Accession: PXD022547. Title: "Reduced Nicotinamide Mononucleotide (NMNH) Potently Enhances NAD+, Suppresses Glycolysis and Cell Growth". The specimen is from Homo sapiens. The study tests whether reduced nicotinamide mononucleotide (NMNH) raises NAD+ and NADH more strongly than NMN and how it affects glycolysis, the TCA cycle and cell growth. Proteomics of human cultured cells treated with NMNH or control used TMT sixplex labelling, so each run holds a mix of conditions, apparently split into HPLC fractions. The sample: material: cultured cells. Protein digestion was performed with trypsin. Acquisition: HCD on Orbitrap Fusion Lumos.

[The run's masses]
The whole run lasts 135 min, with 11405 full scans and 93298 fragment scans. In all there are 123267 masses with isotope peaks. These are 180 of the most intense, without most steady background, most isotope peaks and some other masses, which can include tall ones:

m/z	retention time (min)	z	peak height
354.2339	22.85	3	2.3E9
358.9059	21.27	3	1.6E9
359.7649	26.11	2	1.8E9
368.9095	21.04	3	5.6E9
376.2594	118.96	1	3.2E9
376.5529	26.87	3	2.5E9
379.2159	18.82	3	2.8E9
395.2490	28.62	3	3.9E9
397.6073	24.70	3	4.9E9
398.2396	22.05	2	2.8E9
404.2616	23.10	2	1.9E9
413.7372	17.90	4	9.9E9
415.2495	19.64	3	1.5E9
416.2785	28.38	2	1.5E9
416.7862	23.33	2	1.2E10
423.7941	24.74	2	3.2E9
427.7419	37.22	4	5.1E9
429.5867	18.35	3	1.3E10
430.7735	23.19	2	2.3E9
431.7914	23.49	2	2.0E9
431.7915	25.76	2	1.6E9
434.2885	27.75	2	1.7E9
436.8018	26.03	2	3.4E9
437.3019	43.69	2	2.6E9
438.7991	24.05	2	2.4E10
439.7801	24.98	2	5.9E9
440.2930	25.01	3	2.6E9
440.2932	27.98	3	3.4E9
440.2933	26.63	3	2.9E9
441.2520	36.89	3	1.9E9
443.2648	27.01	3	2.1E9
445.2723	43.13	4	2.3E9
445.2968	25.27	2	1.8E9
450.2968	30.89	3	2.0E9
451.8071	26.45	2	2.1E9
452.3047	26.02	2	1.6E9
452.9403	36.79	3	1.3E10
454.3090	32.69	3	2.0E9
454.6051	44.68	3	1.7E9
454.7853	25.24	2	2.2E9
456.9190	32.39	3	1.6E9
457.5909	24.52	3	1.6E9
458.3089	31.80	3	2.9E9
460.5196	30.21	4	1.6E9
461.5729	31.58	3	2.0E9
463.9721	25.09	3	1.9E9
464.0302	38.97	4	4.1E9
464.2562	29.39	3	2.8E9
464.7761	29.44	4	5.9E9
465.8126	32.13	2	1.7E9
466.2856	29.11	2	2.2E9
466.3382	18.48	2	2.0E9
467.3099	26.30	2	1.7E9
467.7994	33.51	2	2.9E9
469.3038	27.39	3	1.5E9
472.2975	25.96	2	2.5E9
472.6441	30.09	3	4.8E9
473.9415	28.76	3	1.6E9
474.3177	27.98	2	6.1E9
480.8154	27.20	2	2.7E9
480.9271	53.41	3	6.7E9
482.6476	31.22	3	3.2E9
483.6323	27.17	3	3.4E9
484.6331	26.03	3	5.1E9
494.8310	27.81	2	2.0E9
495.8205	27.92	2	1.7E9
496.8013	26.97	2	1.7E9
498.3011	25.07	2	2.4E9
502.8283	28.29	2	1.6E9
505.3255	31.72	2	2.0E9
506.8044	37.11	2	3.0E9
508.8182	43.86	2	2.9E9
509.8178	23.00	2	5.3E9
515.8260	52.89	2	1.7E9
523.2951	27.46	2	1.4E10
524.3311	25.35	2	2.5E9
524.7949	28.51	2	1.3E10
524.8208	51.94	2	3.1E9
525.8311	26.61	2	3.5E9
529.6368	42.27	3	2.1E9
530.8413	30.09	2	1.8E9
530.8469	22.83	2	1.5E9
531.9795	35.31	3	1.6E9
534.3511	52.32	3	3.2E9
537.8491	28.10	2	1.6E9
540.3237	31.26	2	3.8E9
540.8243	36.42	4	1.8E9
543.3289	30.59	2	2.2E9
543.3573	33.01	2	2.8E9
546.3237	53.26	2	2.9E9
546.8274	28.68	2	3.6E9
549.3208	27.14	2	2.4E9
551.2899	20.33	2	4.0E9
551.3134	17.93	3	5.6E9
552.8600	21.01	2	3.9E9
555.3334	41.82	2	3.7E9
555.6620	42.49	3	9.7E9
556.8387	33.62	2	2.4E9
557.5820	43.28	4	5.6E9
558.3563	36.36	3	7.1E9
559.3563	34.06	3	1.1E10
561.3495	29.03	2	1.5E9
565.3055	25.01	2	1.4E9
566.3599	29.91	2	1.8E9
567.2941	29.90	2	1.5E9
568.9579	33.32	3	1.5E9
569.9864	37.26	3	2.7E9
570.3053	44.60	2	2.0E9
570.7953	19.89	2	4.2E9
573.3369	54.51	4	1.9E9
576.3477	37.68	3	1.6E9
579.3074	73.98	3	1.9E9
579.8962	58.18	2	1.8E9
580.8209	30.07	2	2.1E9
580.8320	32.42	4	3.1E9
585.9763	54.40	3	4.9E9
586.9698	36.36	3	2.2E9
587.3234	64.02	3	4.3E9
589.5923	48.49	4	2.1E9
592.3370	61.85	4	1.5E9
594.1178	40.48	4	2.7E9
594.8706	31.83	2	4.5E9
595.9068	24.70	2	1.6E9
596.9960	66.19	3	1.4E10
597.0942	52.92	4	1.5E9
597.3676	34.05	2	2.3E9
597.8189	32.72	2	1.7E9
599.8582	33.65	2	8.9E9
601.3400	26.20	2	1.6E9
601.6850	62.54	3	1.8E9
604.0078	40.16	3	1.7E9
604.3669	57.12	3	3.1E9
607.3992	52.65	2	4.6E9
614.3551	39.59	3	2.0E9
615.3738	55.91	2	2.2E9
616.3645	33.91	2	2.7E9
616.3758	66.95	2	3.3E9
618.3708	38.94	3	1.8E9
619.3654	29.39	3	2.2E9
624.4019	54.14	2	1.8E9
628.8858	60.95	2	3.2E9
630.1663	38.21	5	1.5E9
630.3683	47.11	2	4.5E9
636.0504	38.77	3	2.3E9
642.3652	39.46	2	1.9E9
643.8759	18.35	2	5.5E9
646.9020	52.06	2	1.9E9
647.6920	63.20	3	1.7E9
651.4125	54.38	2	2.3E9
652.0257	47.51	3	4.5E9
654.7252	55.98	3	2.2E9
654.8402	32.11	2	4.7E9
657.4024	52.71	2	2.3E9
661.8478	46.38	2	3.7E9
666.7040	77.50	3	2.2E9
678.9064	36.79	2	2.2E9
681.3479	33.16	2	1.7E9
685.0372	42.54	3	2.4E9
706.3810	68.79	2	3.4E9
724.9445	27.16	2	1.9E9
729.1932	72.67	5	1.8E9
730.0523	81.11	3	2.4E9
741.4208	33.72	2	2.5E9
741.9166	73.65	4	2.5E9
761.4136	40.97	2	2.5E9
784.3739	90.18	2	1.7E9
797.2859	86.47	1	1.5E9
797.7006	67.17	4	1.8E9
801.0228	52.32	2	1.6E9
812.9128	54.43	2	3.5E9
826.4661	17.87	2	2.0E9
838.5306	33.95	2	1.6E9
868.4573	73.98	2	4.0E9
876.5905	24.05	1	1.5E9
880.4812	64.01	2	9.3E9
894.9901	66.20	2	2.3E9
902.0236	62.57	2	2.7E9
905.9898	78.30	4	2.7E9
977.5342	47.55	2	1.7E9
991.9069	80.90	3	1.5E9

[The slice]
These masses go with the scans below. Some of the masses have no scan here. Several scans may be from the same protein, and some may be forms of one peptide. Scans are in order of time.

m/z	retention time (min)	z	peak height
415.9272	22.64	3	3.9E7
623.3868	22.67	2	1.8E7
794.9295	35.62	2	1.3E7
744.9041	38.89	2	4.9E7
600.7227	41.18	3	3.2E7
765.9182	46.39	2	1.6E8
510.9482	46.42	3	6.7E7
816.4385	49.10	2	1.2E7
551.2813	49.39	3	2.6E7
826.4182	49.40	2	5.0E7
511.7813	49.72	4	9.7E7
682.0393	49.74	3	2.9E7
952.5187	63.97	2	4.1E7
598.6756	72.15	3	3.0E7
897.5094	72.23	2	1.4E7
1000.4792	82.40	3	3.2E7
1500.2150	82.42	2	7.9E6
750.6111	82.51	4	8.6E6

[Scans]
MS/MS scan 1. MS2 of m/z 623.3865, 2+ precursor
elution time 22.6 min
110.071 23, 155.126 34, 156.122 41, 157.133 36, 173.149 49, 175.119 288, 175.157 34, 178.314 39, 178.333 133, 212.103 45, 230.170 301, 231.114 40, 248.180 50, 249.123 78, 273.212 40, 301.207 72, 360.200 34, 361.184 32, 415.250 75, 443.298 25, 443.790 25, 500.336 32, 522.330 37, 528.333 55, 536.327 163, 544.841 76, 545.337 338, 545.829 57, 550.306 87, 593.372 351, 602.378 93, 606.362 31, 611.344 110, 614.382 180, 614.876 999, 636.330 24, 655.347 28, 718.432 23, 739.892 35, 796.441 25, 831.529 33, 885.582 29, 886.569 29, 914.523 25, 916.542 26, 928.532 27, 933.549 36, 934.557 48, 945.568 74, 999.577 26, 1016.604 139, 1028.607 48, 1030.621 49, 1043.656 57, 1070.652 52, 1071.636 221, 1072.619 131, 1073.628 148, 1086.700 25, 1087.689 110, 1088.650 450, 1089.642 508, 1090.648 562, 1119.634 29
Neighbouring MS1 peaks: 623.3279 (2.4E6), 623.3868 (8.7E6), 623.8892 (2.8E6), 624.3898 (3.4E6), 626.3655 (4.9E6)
Interpreted peaks:
175.119  y(1)
230.170  whole tag
273.212  a(1)
301.207  b(1)
361.184  y(3)
415.250  b(2)
443.298  b(4)(2+)
500.336  a(3)
528.333  b(3)
536.327  b(6)(2+)
614.382  p-H2O(2+)
614.876  p-NH3(2+)
718.432  y(4)
831.529  y(5)
885.582  b(4)
928.532  y(6)-NH3
945.568  y(6)
1043.656  a(6)
1071.636  b(6)
Suggested sequence: [TMT6plex]-ANIK[TMT6plex]GER
Confidence: 95%
Lower-ranked matches: none
Source protein: Ubiquitin carboxyl-terminal hydrolase 16 (USP16, Q9Y5T5)

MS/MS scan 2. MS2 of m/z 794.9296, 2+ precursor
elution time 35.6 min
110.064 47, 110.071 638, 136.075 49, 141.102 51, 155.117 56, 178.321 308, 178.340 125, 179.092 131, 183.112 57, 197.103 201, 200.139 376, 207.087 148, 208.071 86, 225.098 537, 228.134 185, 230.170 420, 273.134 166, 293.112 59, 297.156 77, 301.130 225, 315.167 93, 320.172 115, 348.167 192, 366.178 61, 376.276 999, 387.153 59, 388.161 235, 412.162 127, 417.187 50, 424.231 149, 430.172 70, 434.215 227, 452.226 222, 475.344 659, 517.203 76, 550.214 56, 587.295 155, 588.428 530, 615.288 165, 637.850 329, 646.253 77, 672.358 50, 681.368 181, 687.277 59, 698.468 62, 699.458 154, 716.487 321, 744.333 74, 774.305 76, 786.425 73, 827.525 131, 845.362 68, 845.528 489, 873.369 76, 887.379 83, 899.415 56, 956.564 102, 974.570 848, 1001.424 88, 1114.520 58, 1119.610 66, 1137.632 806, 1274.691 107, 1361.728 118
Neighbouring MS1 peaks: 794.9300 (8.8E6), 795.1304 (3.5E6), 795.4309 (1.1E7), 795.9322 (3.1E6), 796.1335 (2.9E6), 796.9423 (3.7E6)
Interpreted peaks: -
Suggested sequence: no reliable match

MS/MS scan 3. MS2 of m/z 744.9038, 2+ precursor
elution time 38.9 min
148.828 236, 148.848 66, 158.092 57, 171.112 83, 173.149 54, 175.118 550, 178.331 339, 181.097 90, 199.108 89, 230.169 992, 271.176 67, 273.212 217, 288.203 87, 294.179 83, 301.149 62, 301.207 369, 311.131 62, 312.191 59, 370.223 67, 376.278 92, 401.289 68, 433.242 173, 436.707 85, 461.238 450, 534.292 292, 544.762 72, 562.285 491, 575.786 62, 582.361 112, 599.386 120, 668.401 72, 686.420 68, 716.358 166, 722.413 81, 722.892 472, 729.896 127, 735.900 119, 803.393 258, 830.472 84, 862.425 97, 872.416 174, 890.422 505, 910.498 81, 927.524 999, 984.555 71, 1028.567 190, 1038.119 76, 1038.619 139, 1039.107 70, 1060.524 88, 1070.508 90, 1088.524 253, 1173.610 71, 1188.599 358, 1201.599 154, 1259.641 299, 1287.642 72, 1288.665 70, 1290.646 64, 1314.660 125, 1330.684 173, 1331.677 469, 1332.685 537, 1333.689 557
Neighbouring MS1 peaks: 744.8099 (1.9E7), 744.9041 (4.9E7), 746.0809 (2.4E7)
Interpreted peaks:
158.092  y(1)-NH3
171.112  internal TP-CO
175.118  y(1)
181.097  internal TP-H2O
199.108  internal TP
230.169  whole tag
271.176  y(2)-NH3
273.212  a(1)
288.203  y(2)
294.179  internal PTL-H2O
301.207  b(1)
312.191  internal PTL
401.289  y(3)
433.242  a(2)
461.238  b(2)
534.292  a(3)
562.285  b(3)
582.361  y(5)-NH3
599.386  y(5)
668.401  y(6)-H2O
686.420  y(6)
716.358  b(5)
735.900  p-H2O(2+)
803.393  b(6)
830.472  y(8)
862.425  a(7)
872.416  b(7)-H2O
890.422  b(7)
910.498  y(9)-NH3
927.524  y(9)
1028.567  y(10)
1060.524  a(9)
1070.508  b(9)-H2O
1088.524  b(9)
1173.610  a(10)
1188.599  y(11)
1201.599  b(10)
Suggested sequence: [TMT6plex]-AC[Carbamidomethyl]TPGSSPTLLR
Confidence: 99%
Lower-ranked matches: none
Source protein: 4-hydroxyphenylpyruvate dioxygenase-like protein (HPDL, Q96IR7)

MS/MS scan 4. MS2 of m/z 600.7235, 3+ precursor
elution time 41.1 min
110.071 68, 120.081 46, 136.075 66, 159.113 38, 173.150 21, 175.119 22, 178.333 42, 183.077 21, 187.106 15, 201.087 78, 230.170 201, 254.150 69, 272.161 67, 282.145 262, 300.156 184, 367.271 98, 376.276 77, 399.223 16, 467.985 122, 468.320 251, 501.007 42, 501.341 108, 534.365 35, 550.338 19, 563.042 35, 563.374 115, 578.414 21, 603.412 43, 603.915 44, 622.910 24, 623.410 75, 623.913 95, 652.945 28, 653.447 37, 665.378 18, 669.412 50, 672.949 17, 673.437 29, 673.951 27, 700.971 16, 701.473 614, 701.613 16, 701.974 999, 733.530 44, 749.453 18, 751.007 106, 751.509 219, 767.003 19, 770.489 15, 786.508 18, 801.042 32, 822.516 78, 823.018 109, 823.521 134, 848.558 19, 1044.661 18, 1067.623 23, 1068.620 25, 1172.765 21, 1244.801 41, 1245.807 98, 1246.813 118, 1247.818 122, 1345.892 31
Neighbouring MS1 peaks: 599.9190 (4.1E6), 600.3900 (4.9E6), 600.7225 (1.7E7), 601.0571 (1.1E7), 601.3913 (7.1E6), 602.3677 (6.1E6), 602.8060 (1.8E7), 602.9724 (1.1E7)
Interpreted peaks:
183.077  b(2)-H2O
201.087  b(2)
230.170  whole tag
272.161  a(3)
282.145  b(3)-H2O
300.156  b(3)
367.271  y(2)(2+)
376.276  y(1)
399.223  b(4)
501.007  y(7)(3+)
563.042  y(9)(3+)
603.412  y(4)(2+)
603.915  y(4)(2+)+i
652.945  y(5)(2+)
653.447  y(5)(2+)+i
669.412  internal PVK[TMT6plex]D
701.473  y(6)(2+)
701.974  y(6)(2+)+i
733.530  y(2)
751.007  y(7)(2+)
848.558  y(3)
1067.623  b(8)
1068.620  b(8)+i
Suggested sequence: [Acetyl]-ASVVPVK[TMT6plex]DK[TMT6plex]K[TMT6plex]
Confidence: 99%
Lower-ranked matches: none
Source protein: Isoform 2 of ATP synthase F(0) complex subunit f, mitochondrial (ATP5MF, P56134-2)

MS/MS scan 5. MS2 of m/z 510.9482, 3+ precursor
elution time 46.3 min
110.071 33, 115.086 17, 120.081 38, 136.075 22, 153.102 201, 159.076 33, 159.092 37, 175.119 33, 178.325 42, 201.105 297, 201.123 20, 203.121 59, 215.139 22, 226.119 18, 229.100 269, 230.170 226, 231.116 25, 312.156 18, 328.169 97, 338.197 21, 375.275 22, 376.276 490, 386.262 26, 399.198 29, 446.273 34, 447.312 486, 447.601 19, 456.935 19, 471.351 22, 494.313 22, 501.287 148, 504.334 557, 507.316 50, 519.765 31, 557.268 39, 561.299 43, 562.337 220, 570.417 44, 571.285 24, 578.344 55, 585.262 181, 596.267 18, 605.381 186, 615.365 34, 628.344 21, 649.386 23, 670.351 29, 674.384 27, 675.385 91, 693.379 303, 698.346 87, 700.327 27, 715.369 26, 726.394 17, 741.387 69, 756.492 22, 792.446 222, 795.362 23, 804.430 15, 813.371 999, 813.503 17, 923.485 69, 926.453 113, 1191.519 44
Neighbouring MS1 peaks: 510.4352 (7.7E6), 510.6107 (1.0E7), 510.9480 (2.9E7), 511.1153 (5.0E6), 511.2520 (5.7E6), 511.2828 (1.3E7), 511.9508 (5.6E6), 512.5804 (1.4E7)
Interpreted peaks:
159.076  internal TG
215.139  internal LT
230.170  whole tag
376.276  y(1)
399.198  b(3)
447.312  y(2)
504.334  y(3)
557.268  a(5)
585.262  b(5)
605.381  y(4)
670.351  a(6)
698.346  b(6)
795.362  b(7)-H2O
813.371  b(7)
926.453  b(8)
Suggested sequence: [Acetyl]-AERGELDLTGAK[TMT6plex]
Confidence: 99%
Lower-ranked matches: none
Source protein: General transcription factor IIF subunit 2 (GTF2F2, P13984)

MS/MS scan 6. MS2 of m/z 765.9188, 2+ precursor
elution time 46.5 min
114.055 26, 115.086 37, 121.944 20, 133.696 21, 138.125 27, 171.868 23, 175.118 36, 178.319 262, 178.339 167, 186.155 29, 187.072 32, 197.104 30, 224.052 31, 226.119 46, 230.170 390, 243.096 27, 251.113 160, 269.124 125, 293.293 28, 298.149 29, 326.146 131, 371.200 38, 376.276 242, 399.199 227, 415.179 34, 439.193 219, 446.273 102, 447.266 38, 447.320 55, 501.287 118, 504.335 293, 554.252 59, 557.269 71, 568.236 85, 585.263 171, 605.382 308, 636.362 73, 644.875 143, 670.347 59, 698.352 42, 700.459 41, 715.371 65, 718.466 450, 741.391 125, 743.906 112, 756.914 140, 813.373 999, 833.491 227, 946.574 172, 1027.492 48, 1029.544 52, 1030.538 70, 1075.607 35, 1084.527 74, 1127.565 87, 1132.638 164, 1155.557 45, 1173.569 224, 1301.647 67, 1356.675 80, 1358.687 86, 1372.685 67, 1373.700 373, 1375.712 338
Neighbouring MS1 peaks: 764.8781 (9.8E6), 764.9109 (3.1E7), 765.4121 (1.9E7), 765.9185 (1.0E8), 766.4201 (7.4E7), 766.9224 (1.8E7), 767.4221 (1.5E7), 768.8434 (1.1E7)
Same neutral mass as scan 5, at another charge and at about the same time. The peaks in common include that scan's b(3), b(5), b(6), b(7), y(1), y(2), y(3) and y(4).
Interpreted peaks:
114.055  b(1)
187.072  internal GE
230.170  whole tag
243.096  b(2)
371.200  a(3)
376.276  y(1)
399.199  b(3)
415.179  internal GELD
439.193  b(4)-NH3
447.320  y(2)
504.335  y(3)
557.269  a(5)
568.236  b(5)-NH3
585.263  b(5)
605.382  y(4)
636.362  y(10)-NH3(2+)
644.875  y(10)(2+)
670.347  a(6)
698.352  b(6)
700.459  y(5)-H2O
718.466  y(5)
756.914  p-H2O(2+)
813.373  b(7)
833.491  y(6)
946.574  y(7)
1027.492  b(9)
1075.607  y(8)
1084.527  b(10)
1127.565  a(11)
1132.638  y(9)
1155.557  b(11)
Suggested sequence: [Acetyl]-AERGELDLTGAK[TMT6plex]
Confidence: 99%
Lower-ranked matches: none
Source protein: General transcription factor IIF subunit 2 (GTF2F2, P13984)

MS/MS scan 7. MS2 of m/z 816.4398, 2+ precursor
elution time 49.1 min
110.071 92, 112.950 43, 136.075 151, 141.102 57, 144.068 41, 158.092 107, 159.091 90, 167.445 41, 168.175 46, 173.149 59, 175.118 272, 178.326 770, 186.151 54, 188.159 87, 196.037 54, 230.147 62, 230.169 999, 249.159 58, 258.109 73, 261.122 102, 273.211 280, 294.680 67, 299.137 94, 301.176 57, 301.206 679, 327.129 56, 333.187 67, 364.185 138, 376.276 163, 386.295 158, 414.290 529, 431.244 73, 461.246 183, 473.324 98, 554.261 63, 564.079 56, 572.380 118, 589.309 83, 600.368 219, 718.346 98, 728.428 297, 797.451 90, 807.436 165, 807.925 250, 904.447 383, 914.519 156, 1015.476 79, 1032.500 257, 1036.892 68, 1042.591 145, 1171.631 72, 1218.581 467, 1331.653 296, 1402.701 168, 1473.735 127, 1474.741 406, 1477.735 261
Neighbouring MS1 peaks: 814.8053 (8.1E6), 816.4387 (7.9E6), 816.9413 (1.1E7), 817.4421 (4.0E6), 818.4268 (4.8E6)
Interpreted peaks:
158.092  y(1)-NH3
159.091  immonium W
175.118  y(1)
230.169  whole tag
258.109  internal QE
273.211  a(1)
301.206  b(1)
333.187  y(3)
386.295  a(2)
414.290  b(2)
461.246  y(4)
572.380  a(3)
600.368  b(3)
718.346  y(6)
728.428  b(4)
797.451  b(5)-H2O
807.436  p-H2O(2+)
807.925  p-NH3(2+)
904.447  y(8)
914.519  b(6)
1015.476  y(9)-NH3
1032.500  y(9)
1042.591  b(7)
1171.631  b(8)
1218.581  y(10)
1331.653  y(11)
Suggested sequence: [TMT6plex]-ALWQSVQEQSAR
Confidence: 99%
Lower-ranked matches: none
Source protein: 4-hydroxyphenylpyruvate dioxygenase-like protein (HPDL, Q96IR7)

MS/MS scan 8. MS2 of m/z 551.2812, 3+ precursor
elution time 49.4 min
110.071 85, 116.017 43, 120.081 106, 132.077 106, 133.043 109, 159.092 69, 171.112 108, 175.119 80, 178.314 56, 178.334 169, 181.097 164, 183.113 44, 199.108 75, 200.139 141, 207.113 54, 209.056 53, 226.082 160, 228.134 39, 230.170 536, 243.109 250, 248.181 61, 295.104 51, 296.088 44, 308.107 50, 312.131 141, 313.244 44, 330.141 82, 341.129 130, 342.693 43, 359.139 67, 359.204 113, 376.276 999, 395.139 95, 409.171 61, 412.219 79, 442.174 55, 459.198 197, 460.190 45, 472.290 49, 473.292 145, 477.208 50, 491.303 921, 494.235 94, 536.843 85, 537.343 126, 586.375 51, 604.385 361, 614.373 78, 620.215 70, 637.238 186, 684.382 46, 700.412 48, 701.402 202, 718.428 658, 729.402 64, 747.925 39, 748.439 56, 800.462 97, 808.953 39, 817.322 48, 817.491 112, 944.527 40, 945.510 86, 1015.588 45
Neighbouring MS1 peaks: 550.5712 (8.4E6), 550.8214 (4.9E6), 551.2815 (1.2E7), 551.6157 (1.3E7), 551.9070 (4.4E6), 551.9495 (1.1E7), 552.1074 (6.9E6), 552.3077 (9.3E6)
Interpreted peaks:
120.081  immonium F
133.043  immonium C(cam)
171.112  internal PT-CO
181.097  internal PT-H2O
199.108  internal PT
200.139  internal NL-CO
226.082  b(2)-NH3
228.134  internal NL
230.170  whole tag
243.109  b(2)
308.107  internal FC[Carbamidomethyl]
312.131  b(3)-H2O
330.141  b(3)
341.129  internal C[Carbamidomethyl]PT-H2O
359.139  internal C[Carbamidomethyl]PT
376.276  y(1)
395.139  internal SFC[Carbamidomethyl]
412.219  internal PTVN
459.198  b(4)-H2O
473.292  y(2)-H2O
477.208  b(4)
491.303  y(2)
586.375  y(3)-H2O
604.385  y(3)
620.215  b(5)-NH3
637.238  b(5)
700.412  y(4)-H2O
701.402  y(4)-NH3
718.428  y(4)
800.462  y(5)-NH3
817.322  b(7)-H2O
817.491  y(5)
1015.588  y(7)
Suggested sequence: NQSFC[Carbamidomethyl]PTVNLDK[TMT6plex]
Confidence: 99%
Lower-ranked matches: none
Source protein: Large ribosomal subunit protein uL15 (RPL27A, P46776)

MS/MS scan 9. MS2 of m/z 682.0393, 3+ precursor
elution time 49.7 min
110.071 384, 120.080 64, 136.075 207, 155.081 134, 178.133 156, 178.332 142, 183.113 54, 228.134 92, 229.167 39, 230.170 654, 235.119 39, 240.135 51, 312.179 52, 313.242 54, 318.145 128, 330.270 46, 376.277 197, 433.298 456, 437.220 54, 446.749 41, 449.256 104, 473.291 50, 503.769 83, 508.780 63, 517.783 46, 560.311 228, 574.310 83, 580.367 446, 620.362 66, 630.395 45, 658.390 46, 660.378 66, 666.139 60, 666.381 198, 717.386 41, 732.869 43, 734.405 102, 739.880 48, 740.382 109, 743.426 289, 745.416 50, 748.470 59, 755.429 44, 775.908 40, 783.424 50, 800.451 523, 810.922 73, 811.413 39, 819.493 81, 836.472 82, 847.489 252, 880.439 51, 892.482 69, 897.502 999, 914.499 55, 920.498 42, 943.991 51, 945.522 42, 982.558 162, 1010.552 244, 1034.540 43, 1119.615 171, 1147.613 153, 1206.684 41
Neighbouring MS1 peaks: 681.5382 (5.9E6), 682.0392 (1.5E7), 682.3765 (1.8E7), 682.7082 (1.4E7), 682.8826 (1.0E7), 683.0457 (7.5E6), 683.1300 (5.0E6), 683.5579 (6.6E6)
Interpreted peaks:
110.071  immonium H
120.080  immonium F
136.075  immonium Y
155.081  internal PG
228.134  b(2)
230.170  whole tag
235.119  internal HP
318.145  internal PGY
376.277  y(1)
433.298  y(2)
449.256  y(6)(2+)
473.291  internal DK[TMT6plex]
517.783  y(7)(2+)
574.310  b(7)(2+)
580.367  y(3)
620.362  internal FDK[TMT6plex]
658.390  internal K[TMT6plex]YH
734.405  internal NFDK[TMT6plex]
743.426  y(4)
783.424  y(5)-NH3
800.451  y(5)
819.493  a(5)
847.489  b(5)
897.502  y(6)
982.558  a(6)
1010.552  b(6)
1119.615  a(7)
1147.613  b(7)
Suggested sequence: INFDK[TMT6plex]YHPGYFGK[TMT6plex]
Confidence: 99%
Lower-ranked matches: none
Source protein: Large ribosomal subunit protein uL15 (RPL27A, P46776)

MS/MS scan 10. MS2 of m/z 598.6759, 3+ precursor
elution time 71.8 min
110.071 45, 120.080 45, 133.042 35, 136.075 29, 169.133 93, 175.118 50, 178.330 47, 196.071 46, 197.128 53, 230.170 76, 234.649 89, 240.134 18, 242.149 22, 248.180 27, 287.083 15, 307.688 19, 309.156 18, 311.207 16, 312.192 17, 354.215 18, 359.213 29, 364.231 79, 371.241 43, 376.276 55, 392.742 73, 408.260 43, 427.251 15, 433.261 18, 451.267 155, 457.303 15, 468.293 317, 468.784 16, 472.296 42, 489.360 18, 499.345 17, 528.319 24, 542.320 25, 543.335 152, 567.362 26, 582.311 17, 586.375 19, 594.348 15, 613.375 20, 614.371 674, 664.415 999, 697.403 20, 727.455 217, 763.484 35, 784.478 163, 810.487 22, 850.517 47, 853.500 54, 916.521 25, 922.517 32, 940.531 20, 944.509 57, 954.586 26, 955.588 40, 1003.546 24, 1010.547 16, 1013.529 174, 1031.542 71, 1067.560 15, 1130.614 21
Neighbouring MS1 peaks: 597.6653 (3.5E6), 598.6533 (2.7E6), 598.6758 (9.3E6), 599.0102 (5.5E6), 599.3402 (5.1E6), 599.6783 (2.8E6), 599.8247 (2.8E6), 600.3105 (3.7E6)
Interpreted peaks:
133.042  immonium C(cam)
169.133  internal VP-CO
175.118  y(1)
197.128  internal VP
230.170  whole tag
234.649  y(4)(2+)
242.149  internal ALG
354.215  y(3)-NH3
359.213  b(1)
371.241  y(3)
451.267  y(4)-NH3
468.293  y(4)
472.296  b(2)
543.335  b(3)
567.362  y(5)
582.311  y(11)-NH3(2+)
586.375  a(4)
614.371  b(4)
664.415  y(6)
727.455  b(5)
763.484  y(7)
784.478  b(6)
850.517  y(8)
944.509  b(7)
1003.546  a(8)
1010.547  y(9)
1013.529  b(8)-H2O
1031.542  b(8)
1067.560  y(10)
1130.614  b(9)
Suggested sequence: [TMT6plex]-ELAALGC[Carbamidomethyl]SVPVPPVR
Confidence: 99%
Lower-ranked matches: none
Source protein: 4-hydroxyphenylpyruvate dioxygenase-like protein (HPDL, Q96IR7)

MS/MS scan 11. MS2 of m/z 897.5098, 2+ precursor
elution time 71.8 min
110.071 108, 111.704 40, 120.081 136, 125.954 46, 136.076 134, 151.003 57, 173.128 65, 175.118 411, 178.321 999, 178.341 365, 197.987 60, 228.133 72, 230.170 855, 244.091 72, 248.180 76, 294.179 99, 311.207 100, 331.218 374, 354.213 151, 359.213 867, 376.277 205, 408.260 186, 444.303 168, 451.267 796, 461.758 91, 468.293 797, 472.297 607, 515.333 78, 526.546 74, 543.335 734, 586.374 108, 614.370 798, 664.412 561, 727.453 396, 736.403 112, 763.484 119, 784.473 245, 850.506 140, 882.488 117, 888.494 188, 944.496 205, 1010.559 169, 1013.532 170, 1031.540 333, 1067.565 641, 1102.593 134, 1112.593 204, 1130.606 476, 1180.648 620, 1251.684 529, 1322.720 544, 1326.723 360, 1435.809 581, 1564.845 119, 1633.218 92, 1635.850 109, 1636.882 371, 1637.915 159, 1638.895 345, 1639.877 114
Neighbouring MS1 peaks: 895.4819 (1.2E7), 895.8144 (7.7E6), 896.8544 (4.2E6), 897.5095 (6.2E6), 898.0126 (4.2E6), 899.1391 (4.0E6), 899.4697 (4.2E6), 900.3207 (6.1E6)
The same neutral mass as scan 10, in a different charge state and at about the same time. Shared peaks include that scan's b(8), b(9), y(1), y(4), y(6), y(7), y(8) and y(10).
Interpreted peaks:
175.118  y(1)
230.170  whole tag
294.179  internal PVP
331.218  a(1)
354.213  y(3)-NH3
359.213  b(1)
444.303  a(2)
451.267  y(4)-NH3
468.293  y(4)
472.297  b(2)
515.333  a(3)
543.335  b(3)
586.374  a(4)
614.370  b(4)
664.412  y(6)
727.453  b(5)
763.484  y(7)
784.473  b(6)
850.506  y(8)
888.494  p-H2O(2+)
944.496  b(7)
1013.532  b(8)-H2O
1031.540  b(8)
1067.565  y(10)
1112.593  b(9)-H2O
1130.606  b(9)
1180.648  y(11)
1251.684  y(12)
1322.720  y(13)
1326.723  b(11)
1435.809  y(14)
Suggested sequence: [TMT6plex]-ELAALGC[Carbamidomethyl]SVPVPPVR
Confidence: 99%
Lower-ranked matches: none
Source protein: 4-hydroxyphenylpyruvate dioxygenase-like protein (HPDL, Q96IR7)

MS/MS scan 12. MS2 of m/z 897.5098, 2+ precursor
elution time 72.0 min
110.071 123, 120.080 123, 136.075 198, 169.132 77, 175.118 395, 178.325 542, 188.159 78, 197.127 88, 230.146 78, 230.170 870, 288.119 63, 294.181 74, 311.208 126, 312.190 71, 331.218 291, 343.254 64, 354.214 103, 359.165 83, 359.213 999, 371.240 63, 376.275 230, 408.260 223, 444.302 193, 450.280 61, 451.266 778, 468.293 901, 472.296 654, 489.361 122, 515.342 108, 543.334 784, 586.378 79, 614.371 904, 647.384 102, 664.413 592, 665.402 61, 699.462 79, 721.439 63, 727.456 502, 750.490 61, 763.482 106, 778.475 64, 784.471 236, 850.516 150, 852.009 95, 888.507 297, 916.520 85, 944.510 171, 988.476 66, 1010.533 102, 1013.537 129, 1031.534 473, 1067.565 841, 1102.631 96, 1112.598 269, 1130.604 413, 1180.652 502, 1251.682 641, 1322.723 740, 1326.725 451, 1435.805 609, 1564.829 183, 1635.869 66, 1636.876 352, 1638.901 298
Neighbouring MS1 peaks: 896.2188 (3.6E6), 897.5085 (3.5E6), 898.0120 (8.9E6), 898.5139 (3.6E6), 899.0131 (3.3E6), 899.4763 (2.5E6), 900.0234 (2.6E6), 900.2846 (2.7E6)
The same precursor as scan 11 and at about the same time. Recurring here: that scan's y(6), y(7), y(8), y(10), y(11), y(12), y(13) and y(14).
Interpreted peaks:
169.132  internal VP-CO
175.118  y(1)
197.127  internal VP
230.170  whole tag
294.181  internal PVP
331.218  a(1)
354.214  y(3)-NH3
359.213  b(1)
371.240  y(3)
444.302  a(2)
450.280  y(4)-H2O
451.266  y(4)-NH3
468.293  y(4)
472.296  b(2)
515.342  a(3)
543.334  b(3)
586.378  a(4)
614.371  b(4)
647.384  y(6)-NH3
664.413  y(6)
699.462  a(5)
727.456  b(5)
763.482  y(7)
784.471  b(6)
850.516  y(8)
888.507  p-H2O(2+)
944.510  b(7)
1010.533  y(9)
1013.537  b(8)-H2O
1031.534  b(8)
1067.565  y(10)
1112.598  b(9)-H2O
1130.604  b(9)
1180.652  y(11)
1251.682  y(12)
1322.723  y(13)
1326.725  b(11)
1435.805  y(14)
Suggested sequence: [TMT6plex]-ELAALGC[Carbamidomethyl]SVPVPPVR
Confidence: 99%
Lower-ranked matches: none
Source protein: 4-hydroxyphenylpyruvate dioxygenase-like protein (HPDL, Q96IR7)

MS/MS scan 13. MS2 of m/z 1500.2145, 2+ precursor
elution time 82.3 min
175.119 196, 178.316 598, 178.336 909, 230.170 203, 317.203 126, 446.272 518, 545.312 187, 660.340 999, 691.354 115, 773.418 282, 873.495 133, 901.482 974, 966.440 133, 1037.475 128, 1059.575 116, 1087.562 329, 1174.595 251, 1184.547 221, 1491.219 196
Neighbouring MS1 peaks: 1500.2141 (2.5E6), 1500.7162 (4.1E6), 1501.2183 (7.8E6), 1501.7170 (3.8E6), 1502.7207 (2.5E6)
Interpreted peaks:
175.119  y(1)
230.170  whole tag
317.203  b(1)
446.272  y(4)
545.312  b(3)
660.340  b(4)
773.418  b(5)
901.482  b(6)
966.440  y(9)
1037.475  y(10)
1087.562  b(7)
1174.595  b(8)
1184.547  y(11)
1491.219  p-H2O(2+)
Suggested sequence: [TMT6plex]-SVEDLQWSPTENTVFASC[Carbamidomethyl]SADASIR
Confidence: 99%
Lower-ranked matches: none
Source protein: Glutamate-rich WD repeat-containing protein 1 (GRWD1, Q9BQ67)

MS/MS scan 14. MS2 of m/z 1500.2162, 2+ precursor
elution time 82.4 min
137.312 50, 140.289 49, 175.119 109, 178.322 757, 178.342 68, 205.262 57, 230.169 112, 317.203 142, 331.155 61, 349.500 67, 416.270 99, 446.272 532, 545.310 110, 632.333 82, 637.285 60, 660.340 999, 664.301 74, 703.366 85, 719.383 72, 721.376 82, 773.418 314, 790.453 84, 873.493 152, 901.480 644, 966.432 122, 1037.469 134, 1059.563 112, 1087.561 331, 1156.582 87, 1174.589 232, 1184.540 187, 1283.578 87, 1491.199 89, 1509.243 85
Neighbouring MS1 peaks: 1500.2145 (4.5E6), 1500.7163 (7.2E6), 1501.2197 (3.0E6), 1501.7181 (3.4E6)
The same precursor as scan 13 and at about the same time. The peaks in common include scan 13's b(6), b(7), b(8), y(1), y(4), y(9), y(10) and y(11).
Interpreted peaks:
175.119  y(1)
230.169  whole tag
317.203  b(1)
416.270  b(2)
446.272  y(4)
545.310  b(3)
632.333  y(6)
660.340  b(4)
773.418  b(5)
873.493  a(6)
901.480  b(6)
966.432  y(9)
1037.469  y(10)
1059.563  a(7)
1087.561  b(7)
1156.582  b(8)-H2O
1174.589  b(8)
1184.540  y(11)
1283.578  y(23)-H2O(2+)
1491.199  p-H2O(2+)
Suggested sequence: [TMT6plex]-SVEDLQWSPTENTVFASC[Carbamidomethyl]SADASIR
Confidence: 99%
Lower-ranked matches: none
Source protein: Glutamate-rich WD repeat-containing protein 1 (GRWD1, Q9BQ67)

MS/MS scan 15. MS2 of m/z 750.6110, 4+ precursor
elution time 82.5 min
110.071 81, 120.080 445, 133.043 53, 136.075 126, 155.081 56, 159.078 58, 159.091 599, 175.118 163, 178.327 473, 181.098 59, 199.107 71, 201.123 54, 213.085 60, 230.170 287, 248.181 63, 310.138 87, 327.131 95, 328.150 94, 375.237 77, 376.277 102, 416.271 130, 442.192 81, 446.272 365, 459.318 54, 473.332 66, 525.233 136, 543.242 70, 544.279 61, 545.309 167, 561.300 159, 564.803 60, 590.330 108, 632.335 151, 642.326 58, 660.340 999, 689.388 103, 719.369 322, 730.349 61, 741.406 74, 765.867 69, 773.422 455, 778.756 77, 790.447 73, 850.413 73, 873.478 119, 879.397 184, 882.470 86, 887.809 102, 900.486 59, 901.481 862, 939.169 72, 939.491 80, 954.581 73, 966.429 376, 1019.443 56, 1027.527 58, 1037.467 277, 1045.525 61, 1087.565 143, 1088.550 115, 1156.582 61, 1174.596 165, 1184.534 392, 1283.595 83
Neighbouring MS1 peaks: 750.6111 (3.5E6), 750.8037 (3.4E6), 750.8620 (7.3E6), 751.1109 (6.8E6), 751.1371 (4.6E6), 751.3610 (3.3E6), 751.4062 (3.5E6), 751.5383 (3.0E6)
Same neutral mass as scan 13, at another charge and at about the same time. The peaks in common include that scan's b(6), b(7), b(8), y(1), y(4), y(9), y(10) and y(11).
Interpreted peaks:
120.080  immonium F
133.043  immonium C(cam)
159.078  internal AS
159.091  immonium W
175.118  y(1)
181.098  internal PT-H2O
199.107  internal PT
201.123  internal TV
230.170  whole tag
310.138  internal PTE-H2O
328.150  internal PTE
375.237  y(3)
416.271  b(2)
442.192  internal PTEN
446.272  y(4)
543.242  internal PTENT
544.279  y(5)-NH3
545.309  b(3)
561.300  y(5)
632.335  y(6)
642.326  b(4)-H2O
660.340  b(4)
719.369  y(7)
773.422  b(5)
879.397  y(8)
901.481  b(6)
966.429  y(9)
1037.467  y(10)
1087.565  b(7)
1156.582  b(8)-H2O
1174.596  b(8)
1184.534  y(11)
1283.595  y(12)
Suggested sequence: [TMT6plex]-SVEDLQWSPTENTVFASC[Carbamidomethyl]SADASIR
Confidence: 99%
Lower-ranked matches: none
Source protein: Glutamate-rich WD repeat-containing protein 1 (GRWD1, Q9BQ67)

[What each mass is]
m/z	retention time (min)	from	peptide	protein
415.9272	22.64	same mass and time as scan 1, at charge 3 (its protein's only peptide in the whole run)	[TMT6plex]-ANIK[TMT6plex]GER	USP16 (rests on one peptide)
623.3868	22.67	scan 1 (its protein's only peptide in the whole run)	[TMT6plex]-ANIK[TMT6plex]GER	USP16 (rests on one peptide)
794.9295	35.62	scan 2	unlabelled	-
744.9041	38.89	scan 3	[TMT6plex]-AC[Carbamidomethyl]TPGSSPTLLR	HPDL
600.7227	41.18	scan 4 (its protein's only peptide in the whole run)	[Acetyl]-ASVVPVK[TMT6plex]DK[TMT6plex]K[TMT6plex]	ATP5MF (rests on one peptide)
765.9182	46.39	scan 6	[Acetyl]-AERGELDLTGAK[TMT6plex]	GTF2F2
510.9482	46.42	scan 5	[Acetyl]-AERGELDLTGAK[TMT6plex]	GTF2F2
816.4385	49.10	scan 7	[TMT6plex]-ALWQSVQEQSAR	HPDL
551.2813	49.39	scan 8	NQSFC[Carbamidomethyl]PTVNLDK[TMT6plex]	RPL27A
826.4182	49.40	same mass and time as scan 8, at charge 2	NQSFC[Carbamidomethyl]PTVNLDK[TMT6plex]	RPL27A
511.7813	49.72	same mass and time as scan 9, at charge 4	INFDK[TMT6plex]YHPGYFGK[TMT6plex]	RPL27A
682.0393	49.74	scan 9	INFDK[TMT6plex]YHPGYFGK[TMT6plex]	RPL27A
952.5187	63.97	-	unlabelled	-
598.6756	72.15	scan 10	[TMT6plex]-ELAALGC[Carbamidomethyl]SVPVPPVR	HPDL
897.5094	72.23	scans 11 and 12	[TMT6plex]-ELAALGC[Carbamidomethyl]SVPVPPVR	HPDL
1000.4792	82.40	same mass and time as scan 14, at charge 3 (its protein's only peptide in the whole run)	[TMT6plex]-SVEDLQWSPTENTVFASC[Carbamidomethyl]SADASIR	GRWD1 (rests on one peptide)
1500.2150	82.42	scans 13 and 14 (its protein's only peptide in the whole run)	[TMT6plex]-SVEDLQWSPTENTVFASC[Carbamidomethyl]SADASIR	GRWD1 (rests on one peptide)
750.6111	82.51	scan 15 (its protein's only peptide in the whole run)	[TMT6plex]-SVEDLQWSPTENTVFASC[Carbamidomethyl]SADASIR	GRWD1 (rests on one peptide)

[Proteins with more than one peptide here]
- Scans 3, 7, 10, 11 and 12: 3 peptides of 4-hydroxyphenylpyruvate dioxygenase-like protein (HPDL, Q96IR7). These scans cover residues 94-108, 167-178 and 356-367 of its 371 residues.
- Scans 8 and 9: 2 peptides of Large ribosomal subunit protein uL15 (RPL27A, P46776). These scans cover residues 43-55 and 66-77 of its 148 residues.